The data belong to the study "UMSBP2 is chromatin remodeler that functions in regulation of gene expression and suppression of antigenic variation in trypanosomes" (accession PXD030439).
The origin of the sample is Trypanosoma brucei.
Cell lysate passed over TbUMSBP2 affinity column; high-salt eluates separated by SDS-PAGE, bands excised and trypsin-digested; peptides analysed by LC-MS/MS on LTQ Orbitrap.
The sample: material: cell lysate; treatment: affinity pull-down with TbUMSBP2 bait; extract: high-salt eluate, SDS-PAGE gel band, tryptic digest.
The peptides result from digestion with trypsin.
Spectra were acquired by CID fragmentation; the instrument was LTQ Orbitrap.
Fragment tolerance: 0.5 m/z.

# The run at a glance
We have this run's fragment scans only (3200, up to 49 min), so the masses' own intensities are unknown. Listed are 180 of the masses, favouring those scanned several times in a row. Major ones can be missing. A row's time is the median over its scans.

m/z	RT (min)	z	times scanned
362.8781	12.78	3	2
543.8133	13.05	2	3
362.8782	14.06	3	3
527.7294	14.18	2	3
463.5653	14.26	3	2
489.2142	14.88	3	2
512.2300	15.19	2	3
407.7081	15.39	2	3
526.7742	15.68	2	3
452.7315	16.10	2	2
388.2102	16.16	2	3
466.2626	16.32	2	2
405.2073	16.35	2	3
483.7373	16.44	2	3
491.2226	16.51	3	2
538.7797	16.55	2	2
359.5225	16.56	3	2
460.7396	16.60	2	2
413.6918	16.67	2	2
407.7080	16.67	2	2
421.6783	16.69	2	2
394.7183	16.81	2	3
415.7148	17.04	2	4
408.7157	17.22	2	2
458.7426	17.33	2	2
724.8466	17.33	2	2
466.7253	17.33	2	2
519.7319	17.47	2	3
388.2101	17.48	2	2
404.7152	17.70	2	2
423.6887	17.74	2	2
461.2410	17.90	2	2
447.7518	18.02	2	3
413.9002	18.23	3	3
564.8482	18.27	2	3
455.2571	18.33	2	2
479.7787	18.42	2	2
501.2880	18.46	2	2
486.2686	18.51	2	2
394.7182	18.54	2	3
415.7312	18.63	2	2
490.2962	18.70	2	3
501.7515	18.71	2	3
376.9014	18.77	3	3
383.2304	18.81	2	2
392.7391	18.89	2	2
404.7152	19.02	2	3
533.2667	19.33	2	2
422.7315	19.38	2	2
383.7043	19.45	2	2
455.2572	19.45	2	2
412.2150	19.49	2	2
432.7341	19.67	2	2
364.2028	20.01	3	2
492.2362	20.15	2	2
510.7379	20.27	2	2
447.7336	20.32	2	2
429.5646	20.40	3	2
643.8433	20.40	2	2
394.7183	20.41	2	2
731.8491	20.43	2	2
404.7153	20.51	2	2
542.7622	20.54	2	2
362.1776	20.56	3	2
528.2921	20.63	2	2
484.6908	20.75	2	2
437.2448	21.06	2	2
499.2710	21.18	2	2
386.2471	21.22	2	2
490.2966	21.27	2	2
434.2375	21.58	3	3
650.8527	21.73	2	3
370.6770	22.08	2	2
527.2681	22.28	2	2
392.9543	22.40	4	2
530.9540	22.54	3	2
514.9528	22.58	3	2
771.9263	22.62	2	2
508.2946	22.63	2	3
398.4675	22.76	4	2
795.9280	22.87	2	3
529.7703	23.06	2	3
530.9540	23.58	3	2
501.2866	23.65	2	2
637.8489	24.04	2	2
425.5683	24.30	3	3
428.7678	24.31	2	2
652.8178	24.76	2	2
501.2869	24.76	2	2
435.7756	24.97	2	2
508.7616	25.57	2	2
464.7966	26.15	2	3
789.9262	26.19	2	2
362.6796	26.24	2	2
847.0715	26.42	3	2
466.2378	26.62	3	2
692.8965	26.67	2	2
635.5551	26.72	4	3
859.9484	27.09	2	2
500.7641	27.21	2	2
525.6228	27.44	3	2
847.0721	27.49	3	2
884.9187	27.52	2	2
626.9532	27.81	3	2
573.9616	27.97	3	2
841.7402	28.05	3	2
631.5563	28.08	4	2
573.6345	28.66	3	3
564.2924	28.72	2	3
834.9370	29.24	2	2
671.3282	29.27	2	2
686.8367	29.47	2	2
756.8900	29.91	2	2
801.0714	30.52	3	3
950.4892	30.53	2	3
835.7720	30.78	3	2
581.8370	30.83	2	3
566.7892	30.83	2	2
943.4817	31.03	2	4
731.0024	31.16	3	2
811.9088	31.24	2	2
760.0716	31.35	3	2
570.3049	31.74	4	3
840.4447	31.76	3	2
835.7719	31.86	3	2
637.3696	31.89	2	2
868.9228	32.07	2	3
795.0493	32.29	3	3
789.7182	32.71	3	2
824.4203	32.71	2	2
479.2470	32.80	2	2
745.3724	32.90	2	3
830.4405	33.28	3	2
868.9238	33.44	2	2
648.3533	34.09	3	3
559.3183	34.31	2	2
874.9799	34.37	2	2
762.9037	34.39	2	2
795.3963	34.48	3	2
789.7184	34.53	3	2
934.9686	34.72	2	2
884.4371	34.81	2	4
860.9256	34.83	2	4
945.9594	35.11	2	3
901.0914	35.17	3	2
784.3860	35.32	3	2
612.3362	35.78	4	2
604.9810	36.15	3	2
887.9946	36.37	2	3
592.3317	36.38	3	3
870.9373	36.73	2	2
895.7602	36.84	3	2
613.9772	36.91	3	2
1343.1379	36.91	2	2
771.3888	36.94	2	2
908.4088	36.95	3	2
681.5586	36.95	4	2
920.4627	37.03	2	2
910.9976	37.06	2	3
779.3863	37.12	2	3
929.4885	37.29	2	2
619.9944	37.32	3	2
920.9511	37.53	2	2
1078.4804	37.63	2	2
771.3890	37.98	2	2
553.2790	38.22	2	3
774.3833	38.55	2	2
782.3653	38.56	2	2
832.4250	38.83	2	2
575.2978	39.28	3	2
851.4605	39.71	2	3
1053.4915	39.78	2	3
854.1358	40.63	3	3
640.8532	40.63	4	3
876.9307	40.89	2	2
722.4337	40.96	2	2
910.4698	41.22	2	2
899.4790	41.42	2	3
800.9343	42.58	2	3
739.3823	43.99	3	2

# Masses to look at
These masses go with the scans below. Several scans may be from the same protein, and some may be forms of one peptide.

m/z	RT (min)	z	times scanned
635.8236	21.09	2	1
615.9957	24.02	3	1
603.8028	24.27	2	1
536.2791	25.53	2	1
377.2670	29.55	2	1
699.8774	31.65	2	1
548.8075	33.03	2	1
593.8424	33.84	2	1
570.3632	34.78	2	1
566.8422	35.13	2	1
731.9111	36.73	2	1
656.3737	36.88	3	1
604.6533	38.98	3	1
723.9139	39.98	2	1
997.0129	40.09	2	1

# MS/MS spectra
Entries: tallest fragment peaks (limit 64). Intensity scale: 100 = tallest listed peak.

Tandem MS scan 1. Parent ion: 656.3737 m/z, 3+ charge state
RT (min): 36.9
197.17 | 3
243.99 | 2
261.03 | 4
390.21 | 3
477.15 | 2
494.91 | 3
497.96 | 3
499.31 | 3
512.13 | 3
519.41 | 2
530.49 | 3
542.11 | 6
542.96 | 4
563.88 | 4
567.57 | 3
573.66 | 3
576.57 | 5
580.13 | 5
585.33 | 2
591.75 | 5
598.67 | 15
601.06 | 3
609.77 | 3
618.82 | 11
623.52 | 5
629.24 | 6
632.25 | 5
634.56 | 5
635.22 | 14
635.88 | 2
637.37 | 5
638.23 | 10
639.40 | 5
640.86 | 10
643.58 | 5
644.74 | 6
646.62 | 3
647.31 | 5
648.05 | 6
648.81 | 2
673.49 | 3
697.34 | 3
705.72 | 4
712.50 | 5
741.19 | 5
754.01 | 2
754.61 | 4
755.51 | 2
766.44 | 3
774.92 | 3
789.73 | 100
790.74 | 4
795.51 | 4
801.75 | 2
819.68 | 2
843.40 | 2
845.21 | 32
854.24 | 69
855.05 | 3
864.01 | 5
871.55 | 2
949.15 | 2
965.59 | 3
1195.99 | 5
Putative peptide: LM[Oxidation]EPADVPQVTQLLLKR
ID confidence: 0.90
Matched peaks: 789.73 -> y14(2+), 854.24 -> y15(2+), 845.21 -> y15-H2O(2+), 598.67 -> y10(2+), 618.82 -> y16(3+), 648.05 -> y11(2+), 741.19 -> y13(2+), 261.03 -> b2, 390.21 -> b3, 871.55 -> y7

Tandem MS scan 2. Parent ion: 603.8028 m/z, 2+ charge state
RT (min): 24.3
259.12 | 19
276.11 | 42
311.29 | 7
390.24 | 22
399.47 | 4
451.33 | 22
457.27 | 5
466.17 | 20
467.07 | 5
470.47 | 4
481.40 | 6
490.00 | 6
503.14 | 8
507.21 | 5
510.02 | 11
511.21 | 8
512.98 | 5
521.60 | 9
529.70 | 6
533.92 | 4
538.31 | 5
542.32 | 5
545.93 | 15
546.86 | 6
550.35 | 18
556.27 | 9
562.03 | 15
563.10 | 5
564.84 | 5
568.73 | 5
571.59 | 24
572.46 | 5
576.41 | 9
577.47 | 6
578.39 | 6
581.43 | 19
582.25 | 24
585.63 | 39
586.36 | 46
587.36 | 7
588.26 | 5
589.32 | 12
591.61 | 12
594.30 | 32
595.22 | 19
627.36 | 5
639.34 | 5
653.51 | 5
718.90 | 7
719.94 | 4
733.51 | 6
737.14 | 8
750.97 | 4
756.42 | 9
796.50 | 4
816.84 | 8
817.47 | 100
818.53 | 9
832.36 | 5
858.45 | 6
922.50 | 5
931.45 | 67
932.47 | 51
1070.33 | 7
Putative peptide: FQNPVAVM[Oxidation]ER
ID confidence: 0.99
Matched peaks: 817.47 -> y7, 931.45 -> y8, 932.47 -> y8 isotope, 586.36 -> b5, 276.11 -> b2, 594.30 -> precursor-H2O(2+), 451.33 -> y3, 390.24 -> b3, 259.12 -> b2-NH3, 550.35 -> y4, 756.42 -> b7, 818.53 -> y7 isotope, 311.29 -> y5(2+), 587.36 -> b5 isotope, 639.34 -> b6-H2O

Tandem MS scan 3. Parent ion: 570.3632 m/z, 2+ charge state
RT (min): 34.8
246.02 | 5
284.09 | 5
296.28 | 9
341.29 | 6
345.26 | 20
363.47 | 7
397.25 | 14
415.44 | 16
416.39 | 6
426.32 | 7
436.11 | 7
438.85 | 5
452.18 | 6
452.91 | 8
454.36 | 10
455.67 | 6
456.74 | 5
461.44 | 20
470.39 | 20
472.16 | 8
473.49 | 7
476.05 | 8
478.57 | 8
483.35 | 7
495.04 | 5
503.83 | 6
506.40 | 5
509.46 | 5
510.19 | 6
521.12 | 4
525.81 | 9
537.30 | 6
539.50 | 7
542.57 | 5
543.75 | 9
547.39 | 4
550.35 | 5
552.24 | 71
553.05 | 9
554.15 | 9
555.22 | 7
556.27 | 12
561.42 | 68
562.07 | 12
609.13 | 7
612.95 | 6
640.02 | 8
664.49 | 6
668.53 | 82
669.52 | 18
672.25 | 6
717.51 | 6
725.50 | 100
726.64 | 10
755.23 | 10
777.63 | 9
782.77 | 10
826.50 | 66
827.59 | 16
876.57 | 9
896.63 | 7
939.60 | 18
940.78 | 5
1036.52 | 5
Putative peptide: LSLTGPLIVAR
ID confidence: 0.99
Matched peaks: 725.50 -> y7, 668.53 -> y6, 561.42 -> precursor-H2O(2+), 826.50 -> y8, 470.39 -> y9(2+), 345.26 -> y3, 461.44 -> y9-H2O(2+), 939.60 -> y9, 669.52 -> y6 isotope, 415.44 -> b4, 827.59 -> y8 isotope, 397.25 -> b4-H2O, 726.64 -> y7 isotope, 454.36 -> b5-H2O, 876.57 -> b9-H2O, 296.28 -> b3-H2O, 472.16 -> b5, 416.39 -> b4 isotope, 664.49 -> b7-H2O, 940.78 -> y9 isotope

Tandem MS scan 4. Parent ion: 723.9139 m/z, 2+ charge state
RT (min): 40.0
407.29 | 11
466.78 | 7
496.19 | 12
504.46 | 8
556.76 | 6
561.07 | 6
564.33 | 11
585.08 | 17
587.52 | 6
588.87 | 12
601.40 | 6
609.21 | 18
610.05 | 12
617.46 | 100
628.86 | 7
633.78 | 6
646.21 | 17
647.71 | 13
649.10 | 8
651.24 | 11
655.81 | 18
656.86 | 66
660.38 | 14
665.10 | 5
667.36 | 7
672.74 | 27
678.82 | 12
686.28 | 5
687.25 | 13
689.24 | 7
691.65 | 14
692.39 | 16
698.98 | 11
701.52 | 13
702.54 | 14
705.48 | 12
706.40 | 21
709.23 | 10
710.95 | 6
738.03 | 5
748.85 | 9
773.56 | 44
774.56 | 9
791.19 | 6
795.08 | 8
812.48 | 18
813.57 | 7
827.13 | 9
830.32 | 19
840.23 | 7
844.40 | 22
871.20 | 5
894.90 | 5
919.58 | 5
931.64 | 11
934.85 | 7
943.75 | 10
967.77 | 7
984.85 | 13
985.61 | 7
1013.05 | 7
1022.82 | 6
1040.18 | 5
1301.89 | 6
Putative peptide: SVLGFVAGVPITMR
ID confidence: 0.90
Matched peaks: 617.46 -> y5, 773.56 -> y7, 844.40 -> y8, 830.32 -> b9, 812.48 -> b9-H2O, 407.29 -> y3, 943.75 -> y9, 774.56 -> y7 isotope, 504.46 -> b5, 813.57 -> b9-H2O isotope

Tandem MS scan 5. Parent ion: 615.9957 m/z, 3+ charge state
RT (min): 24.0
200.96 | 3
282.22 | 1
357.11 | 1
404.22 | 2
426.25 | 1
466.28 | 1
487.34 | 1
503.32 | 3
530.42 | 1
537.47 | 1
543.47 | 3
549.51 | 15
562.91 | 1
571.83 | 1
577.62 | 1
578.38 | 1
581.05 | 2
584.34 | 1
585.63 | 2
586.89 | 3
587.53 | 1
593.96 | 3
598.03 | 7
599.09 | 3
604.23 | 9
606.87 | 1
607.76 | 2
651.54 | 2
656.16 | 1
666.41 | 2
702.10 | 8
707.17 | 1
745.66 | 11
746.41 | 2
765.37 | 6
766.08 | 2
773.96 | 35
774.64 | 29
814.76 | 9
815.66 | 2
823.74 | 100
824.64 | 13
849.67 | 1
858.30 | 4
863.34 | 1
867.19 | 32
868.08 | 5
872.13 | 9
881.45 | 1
Putative peptide: ISVGSTELQANKDVTQR
ID confidence: 0.99
Matched peaks: 823.74 -> y15(2+), 773.96 -> y14(2+), 867.19 -> y16(2+), 549.51 -> y15(3+), 745.66 -> y13(2+), 814.76 -> y15-H2O(2+) or y15-NH3(2+), 702.10 -> y12(2+), 200.96 -> b2, 586.89 -> y10(2+), 503.32 -> y4, 651.54 -> y11(2+)

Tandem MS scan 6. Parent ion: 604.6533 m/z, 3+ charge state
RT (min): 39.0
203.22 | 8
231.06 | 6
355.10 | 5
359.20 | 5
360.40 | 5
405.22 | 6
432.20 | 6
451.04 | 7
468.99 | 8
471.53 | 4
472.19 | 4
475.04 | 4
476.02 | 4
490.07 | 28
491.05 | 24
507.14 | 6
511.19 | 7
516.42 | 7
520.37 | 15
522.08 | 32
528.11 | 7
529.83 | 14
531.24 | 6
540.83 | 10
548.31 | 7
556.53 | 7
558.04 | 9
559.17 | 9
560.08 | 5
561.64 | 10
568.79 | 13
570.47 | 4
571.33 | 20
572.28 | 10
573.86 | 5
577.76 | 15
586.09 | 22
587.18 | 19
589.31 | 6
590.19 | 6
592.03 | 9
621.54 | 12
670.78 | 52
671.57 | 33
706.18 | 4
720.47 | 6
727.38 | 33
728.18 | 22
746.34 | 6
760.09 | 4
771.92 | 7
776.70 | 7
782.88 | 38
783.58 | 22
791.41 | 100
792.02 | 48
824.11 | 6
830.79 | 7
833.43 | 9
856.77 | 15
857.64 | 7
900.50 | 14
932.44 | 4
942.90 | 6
Putative peptide: VMQLVSDFFGGKELNK
ID confidence: 0.99
Matched peaks: 791.41 -> y14(2+), 670.78 -> y12(2+), 727.38 -> y13(2+), 571.33 -> b5, 577.76 -> y10(2+), 856.77 -> y15(2+), 520.37 -> y9(2+), 568.79 -> y10-H2O(2+), 621.54 -> y11(2+), 833.43 -> b15(2+), 231.06 -> b2, 359.20 -> b3, 472.19 -> b4

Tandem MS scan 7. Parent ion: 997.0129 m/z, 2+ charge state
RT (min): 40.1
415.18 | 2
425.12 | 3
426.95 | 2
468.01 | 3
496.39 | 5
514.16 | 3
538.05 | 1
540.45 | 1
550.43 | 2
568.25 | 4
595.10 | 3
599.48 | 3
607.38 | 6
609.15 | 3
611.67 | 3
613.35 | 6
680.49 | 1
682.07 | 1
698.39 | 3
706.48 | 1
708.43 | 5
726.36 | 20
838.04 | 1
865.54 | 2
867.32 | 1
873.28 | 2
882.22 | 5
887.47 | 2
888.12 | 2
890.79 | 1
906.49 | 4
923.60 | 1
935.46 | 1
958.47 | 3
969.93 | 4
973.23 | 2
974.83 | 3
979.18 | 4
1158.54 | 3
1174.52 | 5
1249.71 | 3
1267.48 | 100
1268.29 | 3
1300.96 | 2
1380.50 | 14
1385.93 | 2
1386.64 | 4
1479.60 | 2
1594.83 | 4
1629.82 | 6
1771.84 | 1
Putative peptide: VIGEDVIPYTSLVGWC[Carbamidomethyl]GK
ID confidence: 0.99
Matched peaks: 1267.48 -> y11, 726.36 -> b7, 1380.50 -> y12, 1629.82 -> b15, 607.38 -> y5, 613.35 -> b6, 496.39 -> b5-H2O, 708.43 -> b7-H2O, 1174.52 -> b11, 1386.64 -> b13, 906.49 -> y8, 1594.83 -> y14, 1249.71 -> y11-H2O, 958.47 -> a9, 1268.29 -> y11 isotope, 595.10 -> b6-H2O, 698.39 -> a7, 514.16 -> b5, 550.43 -> y4, 1771.84 -> b16-H2O

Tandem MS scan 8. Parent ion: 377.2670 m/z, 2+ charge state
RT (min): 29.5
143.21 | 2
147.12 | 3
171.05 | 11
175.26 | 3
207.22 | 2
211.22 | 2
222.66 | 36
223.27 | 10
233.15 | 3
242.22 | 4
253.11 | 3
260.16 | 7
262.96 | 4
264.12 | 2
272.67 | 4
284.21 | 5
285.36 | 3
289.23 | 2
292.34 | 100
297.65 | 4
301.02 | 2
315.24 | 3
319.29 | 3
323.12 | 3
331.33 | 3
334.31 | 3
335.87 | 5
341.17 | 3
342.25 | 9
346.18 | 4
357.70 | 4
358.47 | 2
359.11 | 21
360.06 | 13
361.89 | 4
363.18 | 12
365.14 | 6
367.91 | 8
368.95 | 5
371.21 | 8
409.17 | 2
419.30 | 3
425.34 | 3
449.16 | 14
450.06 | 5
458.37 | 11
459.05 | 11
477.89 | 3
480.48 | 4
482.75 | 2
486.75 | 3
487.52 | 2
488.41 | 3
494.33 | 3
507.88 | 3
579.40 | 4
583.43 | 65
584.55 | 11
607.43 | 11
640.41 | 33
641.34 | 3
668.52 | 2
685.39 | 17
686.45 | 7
Putative peptide: LGPILIK
ID confidence: 0.90
Matched peaks: 292.34 -> y5(2+), 583.43 -> y5, 640.41 -> y6, 363.18 -> b4-H2O, 171.05 -> b2, 607.43 -> b6, 584.55 -> y5 isotope, 260.16 -> y2, 147.12 -> y1, 641.34 -> y6 isotope, 494.33 -> b5

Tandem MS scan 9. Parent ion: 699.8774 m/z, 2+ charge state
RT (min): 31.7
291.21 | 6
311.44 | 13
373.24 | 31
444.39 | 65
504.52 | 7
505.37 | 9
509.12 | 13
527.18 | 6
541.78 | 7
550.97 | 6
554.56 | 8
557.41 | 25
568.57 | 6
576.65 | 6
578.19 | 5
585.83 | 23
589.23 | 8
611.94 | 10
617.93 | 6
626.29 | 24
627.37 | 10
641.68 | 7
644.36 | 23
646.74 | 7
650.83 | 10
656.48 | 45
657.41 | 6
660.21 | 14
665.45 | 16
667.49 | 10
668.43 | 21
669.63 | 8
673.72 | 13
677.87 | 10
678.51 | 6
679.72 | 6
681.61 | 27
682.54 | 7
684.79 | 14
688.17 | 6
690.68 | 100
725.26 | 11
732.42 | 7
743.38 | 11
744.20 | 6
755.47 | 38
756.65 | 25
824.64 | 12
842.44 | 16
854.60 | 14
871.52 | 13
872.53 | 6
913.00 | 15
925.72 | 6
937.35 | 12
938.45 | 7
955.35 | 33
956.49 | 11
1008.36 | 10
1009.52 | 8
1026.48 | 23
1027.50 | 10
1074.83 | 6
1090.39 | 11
Putative peptide: SGDGPMVVVLAPTR
ID confidence: 0.99
Matched peaks: 690.68 -> precursor-H2O(2+), 444.39 -> y4, 656.48 -> y6, 755.47 -> y7, 955.35 -> b10, 373.24 -> y3, 557.41 -> y5, 626.29 -> b7-H2O, 644.36 -> b7, 1026.48 -> b11, 842.44 -> b9, 854.60 -> y8, 956.49 -> b10 isotope, 743.38 -> b8, 1027.50 -> b11 isotope, 627.37 -> b7-H2O isotope, 541.78 -> y10(2+), 657.41 -> y6 isotope, 744.20 -> b8 isotope, 527.18 -> b6-H2O

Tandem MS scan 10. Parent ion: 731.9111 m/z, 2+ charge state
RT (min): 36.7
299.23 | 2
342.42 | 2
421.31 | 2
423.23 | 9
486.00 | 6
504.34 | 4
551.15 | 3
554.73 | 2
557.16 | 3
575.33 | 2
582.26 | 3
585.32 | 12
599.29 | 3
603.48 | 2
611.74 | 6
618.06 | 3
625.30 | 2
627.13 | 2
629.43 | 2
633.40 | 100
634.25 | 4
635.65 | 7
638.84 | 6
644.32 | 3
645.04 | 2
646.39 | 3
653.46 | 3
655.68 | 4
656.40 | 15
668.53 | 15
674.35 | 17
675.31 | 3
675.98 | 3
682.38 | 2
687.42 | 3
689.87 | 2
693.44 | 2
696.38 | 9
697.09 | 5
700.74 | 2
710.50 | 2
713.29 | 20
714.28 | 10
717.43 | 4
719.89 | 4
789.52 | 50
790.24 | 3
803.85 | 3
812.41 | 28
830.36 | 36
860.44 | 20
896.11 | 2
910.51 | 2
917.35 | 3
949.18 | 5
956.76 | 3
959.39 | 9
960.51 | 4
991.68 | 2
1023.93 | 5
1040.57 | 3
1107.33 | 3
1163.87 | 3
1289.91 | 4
Relative to scan 4, this peptide measures about 15.99 Da heavier. Shared peaks include that scan's b5 and b9. Shifted by that mass: that scan's y3 to 423.23, y5 to 633.40, y7 to 789.52, y8 to 860.44, y9 to 959.39.
Putative peptide: SVLGFVAGVPITM[Oxidation]R
ID confidence: 0.99
Matched peaks: 633.40 -> y5, 789.52 -> y7, 830.36 -> b9, 812.41 -> b9-H2O, 860.44 -> y8, 713.29 -> b8-H2O, 674.35 -> b7, 656.40 -> b7-H2O, 585.32 -> b6-H2O, 714.28 -> b8-H2O isotope, 959.39 -> y9, 423.23 -> y3, 504.34 -> b5, 960.51 -> y9 isotope, 634.25 -> y5 isotope, 675.31 -> b7 isotope, 1040.57 -> b11, 575.33 -> a6, 603.48 -> b6

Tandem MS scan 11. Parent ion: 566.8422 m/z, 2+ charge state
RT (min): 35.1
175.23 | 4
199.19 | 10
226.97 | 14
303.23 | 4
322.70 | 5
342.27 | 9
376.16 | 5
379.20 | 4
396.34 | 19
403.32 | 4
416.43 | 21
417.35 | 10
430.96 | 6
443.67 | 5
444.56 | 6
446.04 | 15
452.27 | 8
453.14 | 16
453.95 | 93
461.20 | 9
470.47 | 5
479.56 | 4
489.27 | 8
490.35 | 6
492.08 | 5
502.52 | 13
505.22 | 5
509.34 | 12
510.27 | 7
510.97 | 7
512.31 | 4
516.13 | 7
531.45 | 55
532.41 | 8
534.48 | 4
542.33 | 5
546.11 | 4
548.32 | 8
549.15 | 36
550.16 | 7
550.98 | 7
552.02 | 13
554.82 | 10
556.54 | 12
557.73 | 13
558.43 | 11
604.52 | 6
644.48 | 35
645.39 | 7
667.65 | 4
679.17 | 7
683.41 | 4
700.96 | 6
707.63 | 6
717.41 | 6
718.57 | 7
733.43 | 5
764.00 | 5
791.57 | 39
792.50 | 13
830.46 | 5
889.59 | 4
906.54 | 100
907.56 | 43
Putative peptide: LIDFLDIKR
ID confidence: 0.99
Matched peaks: 906.54 -> y7, 453.95 -> y7(2+), 531.45 -> y4, 907.56 -> y7 isotope, 791.57 -> y6, 644.48 -> y5, 416.43 -> y3, 396.34 -> y6(2+), 792.50 -> y6 isotope, 557.73 -> precursor-H2O(2+), 199.19 -> a2, 342.27 -> b3, 489.27 -> b4, 532.41 -> y4 isotope, 645.39 -> y5 isotope, 717.41 -> b6, 830.46 -> b7, 303.23 -> y2, 175.23 -> y1, 889.59 -> y7-NH3

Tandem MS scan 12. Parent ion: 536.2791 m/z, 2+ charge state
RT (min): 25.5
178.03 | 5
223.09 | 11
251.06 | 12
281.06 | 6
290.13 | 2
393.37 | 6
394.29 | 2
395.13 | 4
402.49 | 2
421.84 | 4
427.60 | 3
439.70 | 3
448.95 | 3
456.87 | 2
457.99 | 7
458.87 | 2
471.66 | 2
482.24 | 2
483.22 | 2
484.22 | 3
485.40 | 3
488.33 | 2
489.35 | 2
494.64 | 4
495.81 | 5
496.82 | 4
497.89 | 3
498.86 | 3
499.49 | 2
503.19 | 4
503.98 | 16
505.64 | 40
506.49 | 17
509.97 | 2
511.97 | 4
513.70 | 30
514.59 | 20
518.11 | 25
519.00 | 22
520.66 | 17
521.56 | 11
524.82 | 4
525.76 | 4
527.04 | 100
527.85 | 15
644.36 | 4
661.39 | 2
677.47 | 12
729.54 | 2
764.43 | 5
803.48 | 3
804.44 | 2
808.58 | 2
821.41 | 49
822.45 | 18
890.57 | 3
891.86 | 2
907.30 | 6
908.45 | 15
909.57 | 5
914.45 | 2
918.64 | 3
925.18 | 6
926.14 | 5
Putative peptide: YSGSGNIFVK
ID confidence: 0.99
Matched peaks: 527.04 -> precursor-H2O(2+), 821.41 -> y8, 822.45 -> y8 isotope, 908.45 -> y9, 677.47 -> y6, 251.06 -> b2, 223.09 -> a2, 393.37 -> y3, 909.57 -> y9 isotope, 764.43 -> y7, 395.13 -> b4, 803.48 -> y8-H2O, 890.57 -> y9-H2O, 661.39 -> b7-H2O, 489.35 -> y4-NH3, 488.33 -> y4-H2O, 394.29 -> y3 isotope, 290.13 -> b3-H2O

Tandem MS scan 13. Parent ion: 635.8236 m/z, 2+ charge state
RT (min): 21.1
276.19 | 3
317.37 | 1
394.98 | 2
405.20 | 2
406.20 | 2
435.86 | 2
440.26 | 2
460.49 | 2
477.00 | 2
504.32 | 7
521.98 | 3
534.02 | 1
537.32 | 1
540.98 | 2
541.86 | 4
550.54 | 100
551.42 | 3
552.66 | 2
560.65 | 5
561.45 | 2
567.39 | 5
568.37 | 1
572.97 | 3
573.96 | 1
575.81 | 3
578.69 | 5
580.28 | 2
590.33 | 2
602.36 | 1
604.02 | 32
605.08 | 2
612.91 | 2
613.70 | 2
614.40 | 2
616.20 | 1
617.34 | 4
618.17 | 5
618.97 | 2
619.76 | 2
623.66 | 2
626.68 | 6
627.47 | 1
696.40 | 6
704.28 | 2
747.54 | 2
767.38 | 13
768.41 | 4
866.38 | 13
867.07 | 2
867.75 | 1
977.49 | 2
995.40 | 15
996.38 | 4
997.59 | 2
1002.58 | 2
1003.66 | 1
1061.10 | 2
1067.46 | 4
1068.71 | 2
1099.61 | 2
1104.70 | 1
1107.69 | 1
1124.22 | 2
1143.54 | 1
Putative peptide: M[Oxidation]KEVAESYLGK
ID confidence: 0.99
Matched peaks: 995.40 -> y9, 767.38 -> y7, 866.38 -> y8, 504.32 -> b4, 696.40 -> y6, 567.39 -> y5, 1067.46 -> b9, 768.41 -> y7 isotope, 996.38 -> y9 isotope, 276.19 -> b2, 405.20 -> b3, 977.49 -> y9-H2O, 704.28 -> b6, 568.37 -> y5 isotope

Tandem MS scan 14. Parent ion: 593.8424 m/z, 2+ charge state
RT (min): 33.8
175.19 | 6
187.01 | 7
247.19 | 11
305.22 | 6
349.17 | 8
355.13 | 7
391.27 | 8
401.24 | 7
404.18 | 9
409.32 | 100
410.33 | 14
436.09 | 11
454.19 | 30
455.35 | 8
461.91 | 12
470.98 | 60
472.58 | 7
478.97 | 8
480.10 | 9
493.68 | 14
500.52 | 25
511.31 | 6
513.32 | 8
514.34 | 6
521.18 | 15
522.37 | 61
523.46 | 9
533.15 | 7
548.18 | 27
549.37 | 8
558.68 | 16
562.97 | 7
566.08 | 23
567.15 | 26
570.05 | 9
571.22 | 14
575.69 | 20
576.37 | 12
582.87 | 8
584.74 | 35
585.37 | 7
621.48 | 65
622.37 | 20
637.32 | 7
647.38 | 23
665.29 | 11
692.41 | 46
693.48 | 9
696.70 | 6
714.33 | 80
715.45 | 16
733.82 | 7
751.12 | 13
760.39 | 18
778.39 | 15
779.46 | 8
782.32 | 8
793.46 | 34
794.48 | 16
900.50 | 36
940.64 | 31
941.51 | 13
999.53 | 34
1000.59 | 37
Putative peptide: FVFTAVLPHR
ID confidence: 0.99
Matched peaks: 409.32 -> y3, 621.48 -> y5, 522.37 -> y4, 470.98 -> y8(2+), 692.41 -> y6, 584.74 -> precursor-H2O(2+), 793.46 -> y7, 940.64 -> y8, 647.38 -> b6-H2O, 622.37 -> y5 isotope, 760.39 -> b7-H2O, 794.48 -> y7 isotope, 778.39 -> b7, 410.33 -> y3 isotope, 941.51 -> y8 isotope, 665.29 -> b6, 247.19 -> b2, 693.48 -> y6 isotope, 523.46 -> y4 isotope, 391.27 -> y3-H2O, 779.46 -> b7 isotope, 637.32 -> a6, 175.19 -> y1

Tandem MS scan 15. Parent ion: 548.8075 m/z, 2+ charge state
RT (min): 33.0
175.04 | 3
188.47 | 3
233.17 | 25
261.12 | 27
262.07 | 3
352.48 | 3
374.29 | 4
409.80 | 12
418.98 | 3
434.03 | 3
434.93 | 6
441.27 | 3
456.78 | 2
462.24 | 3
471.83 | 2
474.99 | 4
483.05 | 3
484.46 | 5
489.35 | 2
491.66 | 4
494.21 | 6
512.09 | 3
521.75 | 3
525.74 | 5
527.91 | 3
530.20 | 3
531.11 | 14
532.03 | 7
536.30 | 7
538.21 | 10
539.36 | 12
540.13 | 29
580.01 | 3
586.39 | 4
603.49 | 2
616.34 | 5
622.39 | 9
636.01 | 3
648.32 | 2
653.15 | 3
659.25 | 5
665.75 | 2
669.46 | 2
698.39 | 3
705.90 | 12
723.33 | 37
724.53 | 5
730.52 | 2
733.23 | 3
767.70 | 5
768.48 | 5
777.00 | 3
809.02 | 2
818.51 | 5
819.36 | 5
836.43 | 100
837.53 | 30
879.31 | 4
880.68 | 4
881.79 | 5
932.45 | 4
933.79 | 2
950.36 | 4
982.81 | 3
Putative peptide: FILTQEFAK
ID confidence: 0.99
Matched peaks: 836.43 -> y7, 723.33 -> y6, 837.53 -> y7 isotope, 261.12 -> b2, 233.17 -> a2, 409.80 -> y7-H2O(2+), 622.39 -> y5, 494.21 -> y4, 819.36 -> y7-NH3, 818.51 -> y7-H2O, 586.39 -> b5-NH3, 374.29 -> b3

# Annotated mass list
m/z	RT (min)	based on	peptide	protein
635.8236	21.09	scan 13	M[Oxidation]KEVAESYLGK	Heat shock 70 kDa protein 4 (P11145)
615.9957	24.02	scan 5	ISVGSTELQANKDVTQR	HEL64
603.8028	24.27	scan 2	FQNPVAVM[Oxidation]ER	Glycylpeptide N-tetradecanoyltransferase (Q388H8)
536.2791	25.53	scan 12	YSGSGNIFVK	Polyadenylate-binding protein (Q38E63)
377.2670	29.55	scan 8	LGPILIK	Glycylpeptide N-tetradecanoyltransferase (Q388H8)
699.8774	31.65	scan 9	SGDGPMVVVLAPTR	HEL64
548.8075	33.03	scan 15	FILTQEFAK	HEL64
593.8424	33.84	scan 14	FVFTAVLPHR	Tb04.2L9.440
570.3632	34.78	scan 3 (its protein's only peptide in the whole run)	LSLTGPLIVAR	Tb03.26J7.860 (rests on one peptide)
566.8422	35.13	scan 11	LIDFLDIKR	HEL64
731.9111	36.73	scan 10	SVLGFVAGVPITM[Oxidation]R	Glycylpeptide N-tetradecanoyltransferase (Q388H8)
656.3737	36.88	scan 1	LM[Oxidation]EPADVPQVTQLLLKR	Glycylpeptide N-tetradecanoyltransferase (Q388H8)
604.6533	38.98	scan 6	VMQLVSDFFGGKELNK	Heat shock 70 kDa protein 4 (P11145)
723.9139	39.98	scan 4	SVLGFVAGVPITMR	Glycylpeptide N-tetradecanoyltransferase (Q388H8)
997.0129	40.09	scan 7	VIGEDVIPYTSLVGWC[Carbamidomethyl]GK	Tb04.2L9.440

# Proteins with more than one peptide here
- Scans 1, 2, 4, 8 and 10: 4 peptides of Glycylpeptide N-tetradecanoyltransferase (Tb10.61.2550, Q388H8). These scans cover residues 115-128, 176-182, 238-247 and 262-278 of its 446 residues.
- Scans 5, 9, 11 and 15: 4 peptides of Putative DEAD-box RNA helicase HEL64 (HEL64, Q26696). These scans cover residues 172-185, 235-243 and 307-332 of its 568 residues.
- Scans 6 and 13: 2 peptides of Heat shock 70 kDa protein 4 (P11145). These scans cover residues 128-138 and 349-364 of its 661 residues.
- Scans 7 and 14: 2 peptides of Amidinotransferase (Tb04.2L9.440, Q581V1). These scans cover residues 201-210 and 217-234 of its 374 residues.